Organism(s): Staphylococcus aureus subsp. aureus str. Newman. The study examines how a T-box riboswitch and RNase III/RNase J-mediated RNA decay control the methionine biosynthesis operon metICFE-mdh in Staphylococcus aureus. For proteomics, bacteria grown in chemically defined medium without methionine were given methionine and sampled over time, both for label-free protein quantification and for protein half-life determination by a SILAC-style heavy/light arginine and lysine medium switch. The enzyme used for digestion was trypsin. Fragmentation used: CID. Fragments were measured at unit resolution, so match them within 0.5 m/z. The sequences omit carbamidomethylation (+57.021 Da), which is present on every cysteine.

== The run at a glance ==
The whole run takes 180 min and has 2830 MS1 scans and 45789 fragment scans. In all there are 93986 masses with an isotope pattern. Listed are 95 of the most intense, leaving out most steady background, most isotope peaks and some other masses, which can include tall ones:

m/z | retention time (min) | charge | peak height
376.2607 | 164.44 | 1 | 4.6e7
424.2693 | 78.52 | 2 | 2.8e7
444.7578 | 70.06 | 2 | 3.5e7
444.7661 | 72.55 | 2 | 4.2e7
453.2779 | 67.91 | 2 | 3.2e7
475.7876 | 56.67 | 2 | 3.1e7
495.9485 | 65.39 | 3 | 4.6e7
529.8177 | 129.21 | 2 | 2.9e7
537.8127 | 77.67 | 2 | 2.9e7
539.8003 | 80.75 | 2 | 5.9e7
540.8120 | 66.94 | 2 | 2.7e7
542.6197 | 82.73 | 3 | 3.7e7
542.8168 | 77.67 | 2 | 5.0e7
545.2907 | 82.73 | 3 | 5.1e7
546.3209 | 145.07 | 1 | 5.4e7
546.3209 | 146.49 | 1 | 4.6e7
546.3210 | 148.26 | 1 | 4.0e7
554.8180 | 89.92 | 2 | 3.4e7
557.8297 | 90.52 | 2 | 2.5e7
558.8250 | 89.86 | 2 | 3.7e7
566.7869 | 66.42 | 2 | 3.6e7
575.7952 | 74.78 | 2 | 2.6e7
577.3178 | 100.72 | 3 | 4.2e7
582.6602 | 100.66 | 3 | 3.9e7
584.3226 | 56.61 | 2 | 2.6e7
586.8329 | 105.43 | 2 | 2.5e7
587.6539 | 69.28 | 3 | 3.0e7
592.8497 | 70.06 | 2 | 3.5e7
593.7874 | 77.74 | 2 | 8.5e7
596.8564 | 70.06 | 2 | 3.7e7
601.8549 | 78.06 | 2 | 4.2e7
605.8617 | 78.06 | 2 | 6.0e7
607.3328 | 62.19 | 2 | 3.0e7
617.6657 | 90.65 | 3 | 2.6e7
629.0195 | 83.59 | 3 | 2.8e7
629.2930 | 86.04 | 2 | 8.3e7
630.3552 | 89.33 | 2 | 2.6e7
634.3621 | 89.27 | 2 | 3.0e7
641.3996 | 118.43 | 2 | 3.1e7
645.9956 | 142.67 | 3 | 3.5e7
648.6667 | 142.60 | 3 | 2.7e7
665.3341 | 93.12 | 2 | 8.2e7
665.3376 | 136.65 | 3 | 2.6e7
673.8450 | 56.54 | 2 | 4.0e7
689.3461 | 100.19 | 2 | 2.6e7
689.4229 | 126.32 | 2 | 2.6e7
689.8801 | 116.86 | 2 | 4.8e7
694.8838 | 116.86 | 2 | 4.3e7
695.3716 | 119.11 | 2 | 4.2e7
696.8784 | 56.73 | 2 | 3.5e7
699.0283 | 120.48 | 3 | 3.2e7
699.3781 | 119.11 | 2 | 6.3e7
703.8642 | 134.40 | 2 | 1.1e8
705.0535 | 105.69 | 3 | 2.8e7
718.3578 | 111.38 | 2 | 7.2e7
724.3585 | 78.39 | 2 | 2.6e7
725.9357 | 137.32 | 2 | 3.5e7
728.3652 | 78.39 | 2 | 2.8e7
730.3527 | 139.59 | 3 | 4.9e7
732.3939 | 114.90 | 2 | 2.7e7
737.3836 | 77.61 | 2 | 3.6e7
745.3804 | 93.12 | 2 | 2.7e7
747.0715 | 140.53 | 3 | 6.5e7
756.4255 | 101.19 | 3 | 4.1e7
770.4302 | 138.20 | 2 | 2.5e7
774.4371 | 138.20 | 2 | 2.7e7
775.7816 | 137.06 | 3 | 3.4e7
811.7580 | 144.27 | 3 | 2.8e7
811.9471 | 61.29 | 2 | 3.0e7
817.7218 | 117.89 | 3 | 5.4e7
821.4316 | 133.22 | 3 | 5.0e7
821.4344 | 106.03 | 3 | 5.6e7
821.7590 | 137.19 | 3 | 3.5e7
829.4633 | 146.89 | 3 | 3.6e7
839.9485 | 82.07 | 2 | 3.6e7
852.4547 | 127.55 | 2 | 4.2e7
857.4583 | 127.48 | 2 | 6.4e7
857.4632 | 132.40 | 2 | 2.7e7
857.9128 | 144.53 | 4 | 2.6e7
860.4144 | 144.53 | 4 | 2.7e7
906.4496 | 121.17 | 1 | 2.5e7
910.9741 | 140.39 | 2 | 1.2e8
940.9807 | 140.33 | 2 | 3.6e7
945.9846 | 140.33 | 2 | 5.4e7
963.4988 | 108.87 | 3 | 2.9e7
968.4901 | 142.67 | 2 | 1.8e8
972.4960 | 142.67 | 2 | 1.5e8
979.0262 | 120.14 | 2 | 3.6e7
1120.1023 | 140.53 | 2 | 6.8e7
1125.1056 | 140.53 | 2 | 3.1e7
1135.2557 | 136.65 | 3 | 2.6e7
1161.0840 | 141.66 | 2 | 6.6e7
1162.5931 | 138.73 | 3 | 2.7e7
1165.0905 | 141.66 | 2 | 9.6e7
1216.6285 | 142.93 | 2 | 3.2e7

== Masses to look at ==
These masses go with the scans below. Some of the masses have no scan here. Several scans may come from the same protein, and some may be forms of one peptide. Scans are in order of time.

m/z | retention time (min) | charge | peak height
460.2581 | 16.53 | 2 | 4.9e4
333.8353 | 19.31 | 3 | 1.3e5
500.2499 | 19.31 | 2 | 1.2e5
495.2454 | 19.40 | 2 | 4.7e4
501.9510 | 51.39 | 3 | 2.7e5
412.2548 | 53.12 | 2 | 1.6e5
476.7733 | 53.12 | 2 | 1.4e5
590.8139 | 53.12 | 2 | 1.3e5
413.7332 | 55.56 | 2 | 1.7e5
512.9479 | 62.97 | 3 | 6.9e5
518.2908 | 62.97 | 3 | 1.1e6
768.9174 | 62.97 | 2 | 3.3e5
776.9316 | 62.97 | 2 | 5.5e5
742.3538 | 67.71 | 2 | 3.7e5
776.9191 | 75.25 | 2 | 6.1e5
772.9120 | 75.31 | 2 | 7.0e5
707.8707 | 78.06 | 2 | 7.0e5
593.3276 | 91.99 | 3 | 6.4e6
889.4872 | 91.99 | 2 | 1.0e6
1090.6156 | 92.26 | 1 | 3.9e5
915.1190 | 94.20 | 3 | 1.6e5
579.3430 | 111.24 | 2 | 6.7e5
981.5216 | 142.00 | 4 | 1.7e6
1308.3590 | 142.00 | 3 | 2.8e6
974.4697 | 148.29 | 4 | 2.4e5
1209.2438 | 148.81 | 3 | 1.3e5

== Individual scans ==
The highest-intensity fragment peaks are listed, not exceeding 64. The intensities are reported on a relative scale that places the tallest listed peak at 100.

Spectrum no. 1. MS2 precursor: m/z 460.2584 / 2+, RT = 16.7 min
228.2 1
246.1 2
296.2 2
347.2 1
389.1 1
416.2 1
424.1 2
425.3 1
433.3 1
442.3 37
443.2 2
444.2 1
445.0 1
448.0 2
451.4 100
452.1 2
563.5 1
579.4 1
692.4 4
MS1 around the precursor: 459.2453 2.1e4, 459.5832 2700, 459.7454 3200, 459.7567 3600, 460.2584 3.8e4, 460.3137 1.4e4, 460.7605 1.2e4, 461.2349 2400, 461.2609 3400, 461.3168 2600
Interpretation: unassigned

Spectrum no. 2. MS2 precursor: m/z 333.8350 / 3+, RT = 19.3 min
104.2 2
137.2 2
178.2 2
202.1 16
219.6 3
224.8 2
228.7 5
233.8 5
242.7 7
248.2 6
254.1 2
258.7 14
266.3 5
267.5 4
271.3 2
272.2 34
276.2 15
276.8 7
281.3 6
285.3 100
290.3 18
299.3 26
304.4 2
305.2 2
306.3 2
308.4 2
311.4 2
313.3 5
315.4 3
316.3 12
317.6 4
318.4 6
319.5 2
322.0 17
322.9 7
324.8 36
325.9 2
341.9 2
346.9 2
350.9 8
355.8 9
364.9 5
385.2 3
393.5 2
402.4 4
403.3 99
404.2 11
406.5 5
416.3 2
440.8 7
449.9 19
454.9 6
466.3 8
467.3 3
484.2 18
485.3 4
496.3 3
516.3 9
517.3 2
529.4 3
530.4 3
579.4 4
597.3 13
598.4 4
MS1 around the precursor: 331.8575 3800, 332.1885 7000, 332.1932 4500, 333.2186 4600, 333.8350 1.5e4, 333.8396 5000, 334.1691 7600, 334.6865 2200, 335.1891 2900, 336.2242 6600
Interpretation: TSHSAIMSR[+10.0083], probability 98%
Protein: Phosphoenolpyruvate-protein phosphotransferase (ptsI, P51183)
Ion assignments:
202.1: y3++
242.7: b5++
258.7: y4++
272.2: y2
285.3: y5-H2O++
290.3: b6-H2O++
299.3: b6++
355.8: b7-H2O++
364.9: b7++
403.3: y3
404.2: y3 iso1
449.9: y8++
466.3: b5-H2O
467.3: b5-H2O iso1
484.2: b5
485.3: b5 iso1
516.3: y4
517.3: y4 iso1
579.4: b6-H2O
597.3: b6
598.4: b6 iso1

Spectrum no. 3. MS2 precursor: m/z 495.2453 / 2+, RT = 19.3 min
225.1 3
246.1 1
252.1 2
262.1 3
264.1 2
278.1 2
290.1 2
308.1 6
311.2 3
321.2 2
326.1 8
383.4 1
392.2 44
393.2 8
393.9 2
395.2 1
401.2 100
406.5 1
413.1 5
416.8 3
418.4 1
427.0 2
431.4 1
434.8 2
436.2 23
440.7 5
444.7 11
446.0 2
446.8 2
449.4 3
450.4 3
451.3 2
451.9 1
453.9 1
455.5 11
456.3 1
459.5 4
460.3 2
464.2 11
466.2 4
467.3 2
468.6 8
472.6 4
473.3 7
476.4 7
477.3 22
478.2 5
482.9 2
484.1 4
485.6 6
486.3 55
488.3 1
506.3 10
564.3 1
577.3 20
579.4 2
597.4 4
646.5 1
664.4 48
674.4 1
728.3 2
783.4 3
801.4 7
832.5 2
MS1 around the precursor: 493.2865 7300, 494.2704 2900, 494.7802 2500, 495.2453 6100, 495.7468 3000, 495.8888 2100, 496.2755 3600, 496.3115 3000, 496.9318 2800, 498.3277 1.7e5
Relative to scan 2, this peptide measures about 10.01 Da lighter. Shared peaks include scan 2's b5 and b6. Shifted by that mass, divided by the ion's charge: scan 2's y2 to 262.1, y3 to 393.2, y4 to 506.3, y8++ to 444.7.
Interpretation: TSHSAIMSR, probability 99%
Protein: Phosphoenolpyruvate-protein phosphotransferase (ptsI, P51183)
Ion assignments:
262.1: y2
308.1: b3-H2O
326.1: b3
392.2: y7-H2O++
393.2: y3
401.2: y7++
413.1: b4
436.2: y8-H2O++ or y8-NH3++
444.7: y8++
466.2: b5-H2O
484.1: b5
486.3: p-H2O++
506.3: y4
577.3: y5
597.4: b6
664.4: y6
783.4: y7-H2O
801.4: y7

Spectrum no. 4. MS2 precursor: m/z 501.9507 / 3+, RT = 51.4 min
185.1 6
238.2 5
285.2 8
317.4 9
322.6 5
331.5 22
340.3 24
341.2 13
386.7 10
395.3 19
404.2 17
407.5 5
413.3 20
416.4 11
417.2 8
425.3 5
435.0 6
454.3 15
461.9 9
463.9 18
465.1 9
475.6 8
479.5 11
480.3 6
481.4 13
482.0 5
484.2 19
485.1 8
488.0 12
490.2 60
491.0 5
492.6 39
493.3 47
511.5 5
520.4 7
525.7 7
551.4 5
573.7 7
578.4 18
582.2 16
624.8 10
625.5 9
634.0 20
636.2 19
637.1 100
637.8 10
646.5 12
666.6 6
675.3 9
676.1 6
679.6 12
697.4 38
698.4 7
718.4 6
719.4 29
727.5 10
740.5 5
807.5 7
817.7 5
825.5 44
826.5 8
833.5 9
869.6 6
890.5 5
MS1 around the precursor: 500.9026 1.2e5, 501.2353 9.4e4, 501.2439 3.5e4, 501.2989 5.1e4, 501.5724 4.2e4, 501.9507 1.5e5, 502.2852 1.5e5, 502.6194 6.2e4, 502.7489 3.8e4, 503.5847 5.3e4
Interpretation: TK[+8.0142]LNLTQDQLGEK[+8.0142], probability 99%
Protein: Phage cI-like repressor (NWMN_0994, A0A0H3K845)
Ion assignments:
238.2: b2
340.3: b6++ or y6-H2O++
341.2: y3
395.3: b7-H2O++
404.2: b7++ or y7-H2O++
413.3: y7++
454.3: y4
461.9: b8++
463.9: y8++
520.4: y9++
578.4: b5
582.2: y5 or b10++
634.0: y11++
675.3: b12++
679.6: b6
697.4: y6
698.4: y6 iso1
807.5: b7
825.5: y7
826.5: y7 iso1

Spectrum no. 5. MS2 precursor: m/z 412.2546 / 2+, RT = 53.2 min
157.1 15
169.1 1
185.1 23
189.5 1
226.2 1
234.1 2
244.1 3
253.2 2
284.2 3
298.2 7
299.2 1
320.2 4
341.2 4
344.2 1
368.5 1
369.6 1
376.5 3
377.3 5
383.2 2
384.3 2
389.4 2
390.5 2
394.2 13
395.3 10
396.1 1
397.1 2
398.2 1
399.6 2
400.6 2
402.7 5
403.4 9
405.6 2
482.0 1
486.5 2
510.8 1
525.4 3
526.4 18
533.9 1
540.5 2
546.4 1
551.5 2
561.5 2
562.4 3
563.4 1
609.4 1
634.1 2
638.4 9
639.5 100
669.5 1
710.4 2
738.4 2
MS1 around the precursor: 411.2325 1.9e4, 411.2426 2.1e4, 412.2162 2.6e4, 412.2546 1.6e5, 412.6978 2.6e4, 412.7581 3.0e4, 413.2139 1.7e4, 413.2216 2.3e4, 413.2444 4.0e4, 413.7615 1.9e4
Interpretation: AILLEEK[+8.0142], probability 99%
Protein: Phosphoenolpyruvate-protein phosphotransferase (ptsI, P51183)
Ion assignments:
157.1: a2
185.1: b2
284.2: y2
298.2: b3
320.2: y5++
403.4: p-H2O++
526.4: y4
639.5: y5

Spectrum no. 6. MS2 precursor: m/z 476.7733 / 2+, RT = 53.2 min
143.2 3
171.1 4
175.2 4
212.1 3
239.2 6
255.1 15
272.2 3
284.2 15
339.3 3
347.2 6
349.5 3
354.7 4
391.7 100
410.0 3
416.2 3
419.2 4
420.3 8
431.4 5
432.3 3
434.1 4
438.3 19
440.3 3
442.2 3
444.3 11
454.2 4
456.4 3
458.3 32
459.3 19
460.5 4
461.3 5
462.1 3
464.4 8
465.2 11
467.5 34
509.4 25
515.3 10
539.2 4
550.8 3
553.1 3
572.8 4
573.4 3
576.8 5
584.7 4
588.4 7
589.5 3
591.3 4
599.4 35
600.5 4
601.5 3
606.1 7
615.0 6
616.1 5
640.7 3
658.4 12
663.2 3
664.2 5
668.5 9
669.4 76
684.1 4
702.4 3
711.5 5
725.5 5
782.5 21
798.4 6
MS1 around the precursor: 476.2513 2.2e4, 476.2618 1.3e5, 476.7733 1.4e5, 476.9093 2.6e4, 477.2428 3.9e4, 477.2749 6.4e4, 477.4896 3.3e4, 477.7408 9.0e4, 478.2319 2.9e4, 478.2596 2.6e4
Interpretation: GLICAPVSK[+8.0142], probability 99%
Protein: Riboflavin biosynthesis protein RibBA (ribBA, Q99TA0)
Ion assignments:
143.2: a2
171.1: b2
255.1: y5++
284.2: b3
391.7: y7++
416.2: a4
420.3: y4-H2O
438.3: y4
444.3: b4
467.5: p-H2O++
509.4: y5
515.3: b5
669.4: y6
711.5: b7
782.5: y7
798.4: b8

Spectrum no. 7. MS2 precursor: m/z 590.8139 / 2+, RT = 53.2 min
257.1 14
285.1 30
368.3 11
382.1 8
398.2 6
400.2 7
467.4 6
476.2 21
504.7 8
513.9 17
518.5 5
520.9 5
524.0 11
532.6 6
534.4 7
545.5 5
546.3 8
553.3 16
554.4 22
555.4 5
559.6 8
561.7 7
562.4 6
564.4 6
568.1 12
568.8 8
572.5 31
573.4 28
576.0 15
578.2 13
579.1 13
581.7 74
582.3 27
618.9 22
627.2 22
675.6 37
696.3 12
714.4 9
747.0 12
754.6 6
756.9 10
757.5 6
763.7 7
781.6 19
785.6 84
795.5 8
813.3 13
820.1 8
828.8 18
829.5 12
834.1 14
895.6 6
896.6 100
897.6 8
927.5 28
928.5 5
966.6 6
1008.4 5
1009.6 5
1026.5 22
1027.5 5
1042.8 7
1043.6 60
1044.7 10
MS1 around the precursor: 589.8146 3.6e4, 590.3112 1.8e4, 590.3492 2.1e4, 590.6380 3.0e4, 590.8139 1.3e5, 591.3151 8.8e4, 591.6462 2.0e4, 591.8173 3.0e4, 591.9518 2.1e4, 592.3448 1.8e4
Interpretation: HFDNISVNVK[+8.0142], probability 99%
Protein: Probable tRNA sulfurtransferase (thiI, A6QHP9)
Ion assignments:
257.1: a2
285.1: b2
368.3: y3
382.1: b3-H2O
400.2: b3
467.4: y4
554.4: y5
555.4: y5 iso1
581.7: p-H2O++
627.2: b5
696.3: b6-H2O
714.4: b6
781.6: y7
795.5: b7-H2O
813.3: b7
896.6: y8
897.6: y8 iso1
927.5: b8
928.5: b8 iso1
1009.6: b9-NH3
1026.5: b9
1027.5: b9 iso1
1043.6: y9
1044.7: y9 iso1

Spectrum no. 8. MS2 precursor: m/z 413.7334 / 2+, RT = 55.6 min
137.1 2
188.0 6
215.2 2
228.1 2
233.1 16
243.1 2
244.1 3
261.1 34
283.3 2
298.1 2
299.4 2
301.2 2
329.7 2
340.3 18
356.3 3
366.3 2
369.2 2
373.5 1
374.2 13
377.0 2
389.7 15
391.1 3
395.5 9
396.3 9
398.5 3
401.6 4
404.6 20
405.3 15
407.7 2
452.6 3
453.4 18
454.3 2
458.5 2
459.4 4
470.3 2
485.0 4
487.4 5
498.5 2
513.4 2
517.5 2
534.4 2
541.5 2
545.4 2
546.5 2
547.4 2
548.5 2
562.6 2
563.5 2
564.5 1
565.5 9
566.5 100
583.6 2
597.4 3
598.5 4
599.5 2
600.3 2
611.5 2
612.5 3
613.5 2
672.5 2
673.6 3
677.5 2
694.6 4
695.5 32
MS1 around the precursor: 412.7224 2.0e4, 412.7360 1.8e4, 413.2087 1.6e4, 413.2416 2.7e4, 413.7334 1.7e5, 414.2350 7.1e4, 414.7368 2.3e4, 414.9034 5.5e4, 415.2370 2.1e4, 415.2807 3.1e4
Interpretation: MELLGQK[+8.0142], probability 99%
Protein: Xanthine phosphoribosyltransferase (xpt, A6QE68)
Ion assignments:
233.1: a2
243.1: b2-H2O
261.1: b2
340.3: y3
356.3: b3-H2O
374.2: b3
404.6: p-H2O++
453.4: y4
454.3: y4 iso1
487.4: b4
566.5: y5
672.5: b6
677.5: y6-H2O
695.5: y6

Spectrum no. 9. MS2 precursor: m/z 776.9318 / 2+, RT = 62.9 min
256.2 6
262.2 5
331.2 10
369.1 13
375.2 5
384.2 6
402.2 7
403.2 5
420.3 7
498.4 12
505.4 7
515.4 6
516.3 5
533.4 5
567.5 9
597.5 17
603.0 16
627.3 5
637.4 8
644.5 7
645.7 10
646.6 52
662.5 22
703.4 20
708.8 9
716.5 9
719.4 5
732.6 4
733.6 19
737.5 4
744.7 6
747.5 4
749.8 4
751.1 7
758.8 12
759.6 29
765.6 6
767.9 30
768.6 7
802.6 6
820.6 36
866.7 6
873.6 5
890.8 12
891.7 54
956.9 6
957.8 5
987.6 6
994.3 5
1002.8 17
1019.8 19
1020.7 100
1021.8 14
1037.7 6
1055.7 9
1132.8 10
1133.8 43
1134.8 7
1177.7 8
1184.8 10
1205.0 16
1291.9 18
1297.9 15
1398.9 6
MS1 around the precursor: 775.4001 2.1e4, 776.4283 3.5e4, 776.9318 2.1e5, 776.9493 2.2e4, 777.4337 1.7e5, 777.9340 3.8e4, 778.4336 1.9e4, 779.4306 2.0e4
Interpretation: FNSAIEASK[+8.0142]VELTK[+8.0142], probability 99%
Protein: Phosphoenolpyruvate-protein phosphotransferase (ptsI, P51183)
Ion assignments:
256.2: y2
262.2: b2
331.2: b3-H2O
420.3: b4
498.4: y4
505.4: a5
515.4: b5-H2O
533.4: b5
567.5: y10++
597.5: y5
603.0: y11++
644.5: b6-H2O
646.6: y12++
662.5: b6
716.5: b7-NH3
733.6: y6
767.9: p-H2O++
820.6: y7
873.6: y8-H2O
891.7: y8
1002.8: y9-H2O
1020.7: y9
1021.8: y9 iso1
1037.7: b10-H2O
1055.7: b10
1133.8: y10
1134.8: y10 iso1
1184.8: b11
1205.0: y11
1291.9: y12
1297.9: b12
1398.9: b13

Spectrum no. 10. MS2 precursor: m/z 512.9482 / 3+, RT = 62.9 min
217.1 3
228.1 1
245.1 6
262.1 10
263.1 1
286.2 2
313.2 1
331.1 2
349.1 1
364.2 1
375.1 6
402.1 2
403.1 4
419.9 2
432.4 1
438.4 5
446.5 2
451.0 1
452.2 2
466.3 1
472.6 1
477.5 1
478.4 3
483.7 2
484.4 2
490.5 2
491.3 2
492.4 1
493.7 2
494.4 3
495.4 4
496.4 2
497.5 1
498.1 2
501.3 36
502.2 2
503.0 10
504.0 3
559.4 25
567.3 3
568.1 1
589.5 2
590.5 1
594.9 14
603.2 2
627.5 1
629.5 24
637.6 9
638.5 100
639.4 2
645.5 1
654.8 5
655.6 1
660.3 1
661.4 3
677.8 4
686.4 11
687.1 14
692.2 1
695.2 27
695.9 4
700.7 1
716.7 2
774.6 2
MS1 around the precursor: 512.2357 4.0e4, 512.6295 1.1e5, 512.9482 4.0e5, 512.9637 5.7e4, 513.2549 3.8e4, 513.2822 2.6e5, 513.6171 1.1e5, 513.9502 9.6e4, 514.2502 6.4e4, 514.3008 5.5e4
Against scan 9, this peptide measures about 16.03 Da lighter. Shared peaks include scan 9's b2. Shifted by that mass, divided by the ion's charge: that scan's y10++ to 559.4, y11++ to 594.9, y12++ to 638.5.
Interpretation: FNSAIEASKVELTK, probability 99%
Protein: Phosphoenolpyruvate-protein phosphotransferase (ptsI, P51183)
Ion assignments:
245.1: b2-NH3
262.1: b2
438.4: y8++
503.0: y9++
559.4: y10++
589.5: y5
590.5: y5 iso1
594.9: y11++
629.5: y12-H2O++
638.5: y12++
686.4: y13-H2O++
695.2: y13++

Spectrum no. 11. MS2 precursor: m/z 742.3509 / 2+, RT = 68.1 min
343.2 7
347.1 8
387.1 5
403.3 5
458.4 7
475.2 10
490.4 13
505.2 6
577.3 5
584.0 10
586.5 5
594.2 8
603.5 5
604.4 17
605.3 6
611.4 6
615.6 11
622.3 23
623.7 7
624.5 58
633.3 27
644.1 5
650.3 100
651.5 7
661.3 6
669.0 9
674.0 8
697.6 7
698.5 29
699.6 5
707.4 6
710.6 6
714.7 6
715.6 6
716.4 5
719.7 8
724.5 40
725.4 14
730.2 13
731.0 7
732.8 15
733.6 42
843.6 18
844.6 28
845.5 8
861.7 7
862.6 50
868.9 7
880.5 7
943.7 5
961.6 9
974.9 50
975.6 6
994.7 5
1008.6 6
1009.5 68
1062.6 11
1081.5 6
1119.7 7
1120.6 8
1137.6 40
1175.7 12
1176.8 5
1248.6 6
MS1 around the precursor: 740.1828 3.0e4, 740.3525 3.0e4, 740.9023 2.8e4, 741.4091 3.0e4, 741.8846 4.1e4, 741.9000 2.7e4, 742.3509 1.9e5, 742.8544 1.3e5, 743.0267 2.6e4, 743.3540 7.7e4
Interpretation: FAQQFEENSTFK[+8.0142], probability 99%
Protein: Probable tRNA sulfurtransferase (thiI, A6QHP9)
Ion assignments:
347.1: b3
403.3: y3
458.4: b4-NH3
475.2: b4
490.4: y4
586.5: y5-H2O
604.4: y5 or b5-H2O
622.3: b5
624.5: y10-H2O++
633.3: y10++
669.0: y11++
844.6: y7-H2O
862.6: y7
880.5: b7
994.7: b8
1009.5: y8
1081.5: b9
1119.7: y9-H2O
1120.6: y9-NH3
1137.6: y9
1248.6: y10-NH3

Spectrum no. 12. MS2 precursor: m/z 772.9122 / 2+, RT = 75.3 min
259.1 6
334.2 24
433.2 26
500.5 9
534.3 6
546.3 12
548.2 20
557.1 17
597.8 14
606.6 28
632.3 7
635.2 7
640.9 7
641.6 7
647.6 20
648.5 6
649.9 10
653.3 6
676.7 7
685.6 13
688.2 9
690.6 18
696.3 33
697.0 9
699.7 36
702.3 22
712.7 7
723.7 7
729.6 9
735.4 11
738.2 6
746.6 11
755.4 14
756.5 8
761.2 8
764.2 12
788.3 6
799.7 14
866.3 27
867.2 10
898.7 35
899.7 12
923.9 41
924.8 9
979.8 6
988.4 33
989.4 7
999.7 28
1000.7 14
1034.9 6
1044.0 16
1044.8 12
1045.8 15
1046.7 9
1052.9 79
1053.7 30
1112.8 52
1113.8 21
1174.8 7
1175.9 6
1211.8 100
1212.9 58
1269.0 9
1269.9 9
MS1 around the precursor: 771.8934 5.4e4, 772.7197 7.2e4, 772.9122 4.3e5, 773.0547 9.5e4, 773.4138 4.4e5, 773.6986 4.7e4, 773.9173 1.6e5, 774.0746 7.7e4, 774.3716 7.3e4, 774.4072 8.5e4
Interpretation: VASLEGNKVTLVGEE, probability 99%
Protein: Xanthine phosphoribosyltransferase (xpt, A6QE68)
Ion assignments:
259.1: y2-H2O
334.2: y3
433.2: y4
500.5: b5
546.3: y5
557.1: b11++ or b6
606.6: b12++
647.6: y6
648.5: y6 iso1
653.3: b7-H2O
688.2: y13++
699.7: b14++
723.7: y14++
746.6: y7
764.2: p-H2O++
799.7: b8
898.7: b9
899.7: b9 iso1
988.4: y9
989.4: y9 iso1
999.7: b10
1000.7: b10 iso1
1045.8: y10
1046.7: y10 iso1
1112.8: b11
1113.8: b11 iso1
1174.8: y11
1175.9: y11 iso1
1211.8: b12
1212.9: b12 iso1
1269.0: b13
1269.9: b13 iso1

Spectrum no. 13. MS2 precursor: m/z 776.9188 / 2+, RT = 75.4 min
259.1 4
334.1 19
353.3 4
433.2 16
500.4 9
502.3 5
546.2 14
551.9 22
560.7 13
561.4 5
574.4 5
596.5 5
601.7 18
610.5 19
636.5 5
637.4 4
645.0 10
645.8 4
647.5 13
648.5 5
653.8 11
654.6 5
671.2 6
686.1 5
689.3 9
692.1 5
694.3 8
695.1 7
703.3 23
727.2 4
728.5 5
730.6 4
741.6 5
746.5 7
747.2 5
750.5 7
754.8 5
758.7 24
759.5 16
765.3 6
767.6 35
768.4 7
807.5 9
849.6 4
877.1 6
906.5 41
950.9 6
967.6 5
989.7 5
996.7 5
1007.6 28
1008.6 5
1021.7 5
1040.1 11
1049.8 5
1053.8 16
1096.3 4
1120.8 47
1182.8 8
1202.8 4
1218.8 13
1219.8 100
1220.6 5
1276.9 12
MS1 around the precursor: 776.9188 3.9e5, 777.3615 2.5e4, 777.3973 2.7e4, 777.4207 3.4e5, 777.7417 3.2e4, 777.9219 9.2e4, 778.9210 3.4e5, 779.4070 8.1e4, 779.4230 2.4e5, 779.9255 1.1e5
Against scan 12, the neutral mass is about 8.01 Da heavier. Recurring here: scan 12's b5, y3, y4, y5, y6 and y7. Moved by the same mass: scan 12's b8 to 807.5, b9 to 906.5, b10 to 1007.6, b11 to 1120.8, b12 to 1219.8.
Interpretation: VASLEGNK[+8.0142]VTLVGEE, probability 99%
Protein: Xanthine phosphoribosyltransferase (xpt, A6QE68)
Ion assignments:
259.1: y2-H2O
334.1: y3
353.3: b4-H2O
433.2: y4
500.4: b5
546.2: y5
610.5: b12++
647.5: y6
692.1: y13++
728.5: y7-H2O
746.5: y7
767.6: p-H2O++
807.5: b8
906.5: b9
989.7: b10-H2O
996.7: y9
1007.6: b10
1008.6: b10 iso1
1053.8: y10
1120.8: b11
1182.8: y11
1202.8: b12-NH3
1219.8: b12
1220.6: b12 iso1
1276.9: b13

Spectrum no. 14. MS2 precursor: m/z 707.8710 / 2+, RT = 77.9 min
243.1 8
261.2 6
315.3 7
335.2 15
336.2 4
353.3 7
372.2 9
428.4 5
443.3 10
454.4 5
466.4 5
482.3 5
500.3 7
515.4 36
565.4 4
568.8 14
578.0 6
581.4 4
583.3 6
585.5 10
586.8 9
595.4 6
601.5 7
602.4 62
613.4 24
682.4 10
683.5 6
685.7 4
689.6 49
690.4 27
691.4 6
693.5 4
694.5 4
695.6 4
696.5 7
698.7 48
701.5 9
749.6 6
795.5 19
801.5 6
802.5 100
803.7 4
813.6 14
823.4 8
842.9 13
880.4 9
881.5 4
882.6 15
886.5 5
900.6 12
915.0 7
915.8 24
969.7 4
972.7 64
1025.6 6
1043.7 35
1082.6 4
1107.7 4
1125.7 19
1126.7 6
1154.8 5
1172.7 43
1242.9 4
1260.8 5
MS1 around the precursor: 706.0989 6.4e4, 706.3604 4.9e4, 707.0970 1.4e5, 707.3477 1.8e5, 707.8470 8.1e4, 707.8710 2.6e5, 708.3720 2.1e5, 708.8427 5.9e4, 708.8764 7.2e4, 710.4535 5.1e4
Interpretation: LEEAGLTVSSLCK[+8.0142], probability 99%
Protein: Xanthine phosphoribosyltransferase (xpt, A6QE68)
Ion assignments:
243.1: b2
315.3: y2
372.2: b3
428.4: y3
443.3: b4
482.3: b5-H2O
500.3: b5
515.4: y4
585.5: a6 or y5-NH3
586.8: y11++
595.4: b6-H2O
602.4: y5
613.4: b6
696.5: b7-H2O
698.7: p-H2O++
701.5: y6
795.5: b8-H2O
802.5: y7
803.7: y7 iso1
813.6: b8
882.6: b9-H2O
900.6: b9
915.8: y8
969.7: b10-H2O
972.7: y9
1025.6: y10-H2O
1043.7: y10
1082.6: b11-H2O
1154.8: y11-H2O
1172.7: y11
1260.8: b12

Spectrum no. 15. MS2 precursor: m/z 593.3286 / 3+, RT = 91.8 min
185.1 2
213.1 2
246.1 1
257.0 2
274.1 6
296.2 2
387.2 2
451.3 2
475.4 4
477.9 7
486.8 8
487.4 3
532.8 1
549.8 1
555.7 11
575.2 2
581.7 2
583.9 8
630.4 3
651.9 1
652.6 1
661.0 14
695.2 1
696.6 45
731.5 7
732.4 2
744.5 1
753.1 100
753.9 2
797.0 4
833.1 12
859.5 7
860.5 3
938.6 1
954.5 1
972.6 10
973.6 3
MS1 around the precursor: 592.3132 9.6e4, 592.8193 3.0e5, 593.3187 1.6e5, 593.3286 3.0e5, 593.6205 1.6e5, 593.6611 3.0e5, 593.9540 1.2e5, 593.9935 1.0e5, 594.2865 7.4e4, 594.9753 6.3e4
Interpretation: LCLAQQDIFR[+10.0083]PQLR[+10.0083], probability 99%
Protein: Phosphoenolpyruvate-protein phosphotransferase (ptsI, P51183)
Ion assignments:
274.1: b2
387.2: b3
475.4: y7++
555.7: y13+++
661.0: y10++
696.6: y11++
753.1: y12++
833.1: y13++

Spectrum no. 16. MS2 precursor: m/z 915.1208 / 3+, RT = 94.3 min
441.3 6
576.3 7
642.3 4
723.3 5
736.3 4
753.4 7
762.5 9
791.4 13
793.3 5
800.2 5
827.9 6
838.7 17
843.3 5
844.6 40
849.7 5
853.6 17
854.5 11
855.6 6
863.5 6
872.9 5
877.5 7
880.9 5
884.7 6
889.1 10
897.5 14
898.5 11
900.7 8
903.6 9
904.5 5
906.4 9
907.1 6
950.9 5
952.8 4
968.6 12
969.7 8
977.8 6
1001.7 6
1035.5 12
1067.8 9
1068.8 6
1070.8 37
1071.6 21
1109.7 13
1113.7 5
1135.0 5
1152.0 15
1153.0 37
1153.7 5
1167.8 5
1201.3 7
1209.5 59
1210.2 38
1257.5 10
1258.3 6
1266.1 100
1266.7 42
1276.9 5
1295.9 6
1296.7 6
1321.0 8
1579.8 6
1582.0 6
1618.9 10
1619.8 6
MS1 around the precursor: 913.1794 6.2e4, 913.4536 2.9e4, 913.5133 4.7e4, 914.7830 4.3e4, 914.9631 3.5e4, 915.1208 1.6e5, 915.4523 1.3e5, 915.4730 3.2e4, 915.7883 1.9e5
Interpretation: NVLNYANEQLDEQNK[+8.0142]VTSIDEYK[+8.0142], probability 85%
Protein: Phage cI-like repressor (NWMN_0994, A0A0H3K845)
Ion assignments:
441.3: b4
576.3: a5
762.5: y6
849.7: y14++
863.5: y7
1035.5: y17++ or b18++
1070.8: y18++
1152.0: y19++
1209.5: y20++
1257.5: b11-NH3 or y21-NH3++
1266.1: y21++

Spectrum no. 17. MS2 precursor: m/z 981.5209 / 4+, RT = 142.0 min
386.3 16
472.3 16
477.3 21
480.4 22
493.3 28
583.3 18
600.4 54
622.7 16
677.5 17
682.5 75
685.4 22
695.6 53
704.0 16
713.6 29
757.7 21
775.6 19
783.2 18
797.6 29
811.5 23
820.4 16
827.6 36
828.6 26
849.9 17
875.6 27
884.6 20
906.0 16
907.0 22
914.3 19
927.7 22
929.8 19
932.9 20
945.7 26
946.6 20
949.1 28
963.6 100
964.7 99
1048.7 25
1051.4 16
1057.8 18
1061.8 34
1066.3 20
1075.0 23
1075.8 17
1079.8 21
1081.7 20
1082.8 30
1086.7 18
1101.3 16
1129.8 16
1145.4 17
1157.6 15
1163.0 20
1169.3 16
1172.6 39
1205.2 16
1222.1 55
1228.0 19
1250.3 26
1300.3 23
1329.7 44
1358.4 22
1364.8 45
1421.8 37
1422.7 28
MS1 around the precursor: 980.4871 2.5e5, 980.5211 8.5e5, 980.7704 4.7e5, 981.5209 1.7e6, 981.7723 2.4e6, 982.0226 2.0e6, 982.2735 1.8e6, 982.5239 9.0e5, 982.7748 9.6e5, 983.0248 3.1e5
Interpretation: VLSHILGVELPNPSMIDESVVIVGNDLTPSDTAQLNK[+8.0142], probability 90%
Protein: Phosphoenolpyruvate-protein phosphotransferase (ptsI, P51183)
Ion assignments:
682.5: y6
685.4: b13++
797.6: y7
884.6: y8
1061.8: b10
1066.3: b20++
1082.8: y10
1172.6: b22++
1222.1: b23++
1250.3: b24++
1364.8: b26++

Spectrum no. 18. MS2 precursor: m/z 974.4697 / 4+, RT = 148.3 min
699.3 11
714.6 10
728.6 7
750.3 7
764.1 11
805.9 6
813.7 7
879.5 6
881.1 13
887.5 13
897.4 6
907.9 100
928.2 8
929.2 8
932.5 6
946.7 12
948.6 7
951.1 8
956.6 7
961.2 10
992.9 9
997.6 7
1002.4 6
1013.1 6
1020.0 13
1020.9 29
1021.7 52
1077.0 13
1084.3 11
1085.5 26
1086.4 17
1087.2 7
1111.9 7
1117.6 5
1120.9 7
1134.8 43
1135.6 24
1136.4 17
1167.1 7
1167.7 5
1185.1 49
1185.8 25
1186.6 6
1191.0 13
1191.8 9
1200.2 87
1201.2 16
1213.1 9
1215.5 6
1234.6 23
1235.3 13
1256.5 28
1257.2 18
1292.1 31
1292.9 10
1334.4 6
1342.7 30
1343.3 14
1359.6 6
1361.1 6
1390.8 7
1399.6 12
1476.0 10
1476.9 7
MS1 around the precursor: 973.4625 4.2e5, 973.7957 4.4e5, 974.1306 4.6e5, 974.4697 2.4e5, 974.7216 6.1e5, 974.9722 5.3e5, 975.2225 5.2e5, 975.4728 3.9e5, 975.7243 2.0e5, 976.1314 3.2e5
Interpretation: IKNENANAATALTDVTTQFVTIFESMDNEYMKER, probability 90%
Protein: Phosphoenolpyruvate-protein phosphotransferase (ptsI, P51183)
Ion assignments:
714.6: b14++
764.1: b15++
946.7: y15++
1002.4: b19++
1020.0: y16++
1084.3: y17++ or y8
1134.8: y18++
1185.1: y19++
1215.5: y9
1234.6: y20++
1292.1: y21++
1342.7: y22++
1399.6: y23++ or a14

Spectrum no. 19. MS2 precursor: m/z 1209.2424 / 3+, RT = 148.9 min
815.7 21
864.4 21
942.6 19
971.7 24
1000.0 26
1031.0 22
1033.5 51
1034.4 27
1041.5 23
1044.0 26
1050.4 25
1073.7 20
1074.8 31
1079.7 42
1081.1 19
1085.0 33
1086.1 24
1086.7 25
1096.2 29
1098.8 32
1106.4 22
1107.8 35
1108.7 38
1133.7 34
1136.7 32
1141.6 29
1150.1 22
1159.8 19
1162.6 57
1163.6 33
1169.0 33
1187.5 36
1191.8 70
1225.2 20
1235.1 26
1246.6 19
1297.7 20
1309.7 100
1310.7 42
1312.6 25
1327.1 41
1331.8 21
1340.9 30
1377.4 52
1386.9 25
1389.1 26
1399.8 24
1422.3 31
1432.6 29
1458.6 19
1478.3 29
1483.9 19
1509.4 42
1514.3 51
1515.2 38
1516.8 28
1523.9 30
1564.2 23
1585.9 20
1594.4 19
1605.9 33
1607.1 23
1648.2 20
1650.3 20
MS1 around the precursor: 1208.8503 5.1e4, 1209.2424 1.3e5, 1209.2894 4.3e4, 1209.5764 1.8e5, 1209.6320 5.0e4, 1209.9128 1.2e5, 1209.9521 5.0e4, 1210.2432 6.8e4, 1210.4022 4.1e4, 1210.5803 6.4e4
Interpretation: IKNENANAATALTDVTTQFVTIFESMDNEYM[+15.9949]K, probability 50% / IKNENANAATALTDVTTQFVTIFESM[+15.9949]DNEYMK, probability 40%
Localization is not certain.
Protein: Phosphoenolpyruvate-protein phosphotransferase (ptsI, P51183)
Ion assignments (first sequence):
1000.0: y16++
1033.5: y8
1034.4: y8 iso1
1098.8: b11
1162.6: y9
1163.6: y9 iso1
1309.7: y10
1310.7: y10 iso1
1331.8: b25-H2O++
1340.9: b25++
1514.3: y27++
1523.9: y12

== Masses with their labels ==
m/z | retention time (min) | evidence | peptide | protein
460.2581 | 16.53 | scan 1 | unassigned | -
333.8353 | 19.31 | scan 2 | TSHSAIMSR[+10.0083] | ptsI
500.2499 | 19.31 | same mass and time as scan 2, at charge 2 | TSHSAIMSR[+10.0083] | ptsI
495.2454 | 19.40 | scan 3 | TSHSAIMSR | ptsI
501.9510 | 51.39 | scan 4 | TK[+8.0142]LNLTQDQLGEK[+8.0142] | Phage cI-like repressor (A0A0H3K845)
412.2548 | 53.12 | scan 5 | AILLEEK[+8.0142] | ptsI
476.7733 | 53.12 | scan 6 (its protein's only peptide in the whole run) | GLICAPVSK[+8.0142] | ribBA (rests on one peptide)
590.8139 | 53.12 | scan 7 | HFDNISVNVK[+8.0142] | thiI
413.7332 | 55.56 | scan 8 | MELLGQK[+8.0142] | xpt
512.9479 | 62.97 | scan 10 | FNSAIEASKVELTK | ptsI
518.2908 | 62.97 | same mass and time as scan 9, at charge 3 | FNSAIEASK[+8.0142]VELTK[+8.0142] | ptsI
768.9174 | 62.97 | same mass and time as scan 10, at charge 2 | FNSAIEASKVELTK | ptsI
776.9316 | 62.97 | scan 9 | FNSAIEASK[+8.0142]VELTK[+8.0142] | ptsI
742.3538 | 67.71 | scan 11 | FAQQFEENSTFK[+8.0142] | thiI
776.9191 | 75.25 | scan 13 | VASLEGNK[+8.0142]VTLVGEE | xpt
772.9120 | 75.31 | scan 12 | VASLEGNKVTLVGEE | xpt
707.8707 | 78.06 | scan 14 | LEEAGLTVSSLCK[+8.0142] | xpt
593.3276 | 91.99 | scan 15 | LCLAQQDIFR[+10.0083]PQLR[+10.0083] | ptsI
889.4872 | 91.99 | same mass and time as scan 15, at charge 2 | LCLAQQDIFR[+10.0083]PQLR[+10.0083] | ptsI
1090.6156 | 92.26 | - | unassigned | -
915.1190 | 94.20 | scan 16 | NVLNYANEQLDEQNK[+8.0142]VTSIDEYK[+8.0142] | Phage cI-like repressor (A0A0H3K845)
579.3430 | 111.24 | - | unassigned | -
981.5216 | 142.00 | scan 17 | VLSHILGVELPNPSMIDESVVIVGNDLTPSDTAQLNK[+8.0142] | ptsI
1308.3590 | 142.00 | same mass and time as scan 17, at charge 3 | VLSHILGVELPNPSMIDESVVIVGNDLTPSDTAQLNK[+8.0142] | ptsI
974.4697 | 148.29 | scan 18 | IKNENANAATALTDVTTQFVTIFESMDNEYMKER | ptsI
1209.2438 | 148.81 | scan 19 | IKNENANAATALTDVTTQFVTIFESMDNEYM[+15.9949]K (site uncertain) | ptsI

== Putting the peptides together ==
- Scans 2, 3, 5, 9, 10, 15, 17, 18 and 19: 7 peptides of Phosphoenolpyruvate-protein phosphotransferase (ptsI, P51183). These scans cover residues 45-58, 95-128, 139-175, 189-197, 364-377 and 406-412 of its 572 residues.
- Scans 4 and 16: 2 peptides of Phage cI-like repressor (NWMN_0994, A0A0H3K845). These scans cover residues 19-31 and 93-115 of its 239 residues.
- Scans 7 and 11: 2 peptides of Probable tRNA sulfurtransferase (thiI, A6QHP9). These scans cover residues 96-107 and 135-144 of its 407 residues.
- Scans 8, 12, 13 and 14: 3 peptides of Xanthine phosphoribosyltransferase (xpt, A6QE68). These scans cover residues 1-7 and 165-192 of its 192 residues.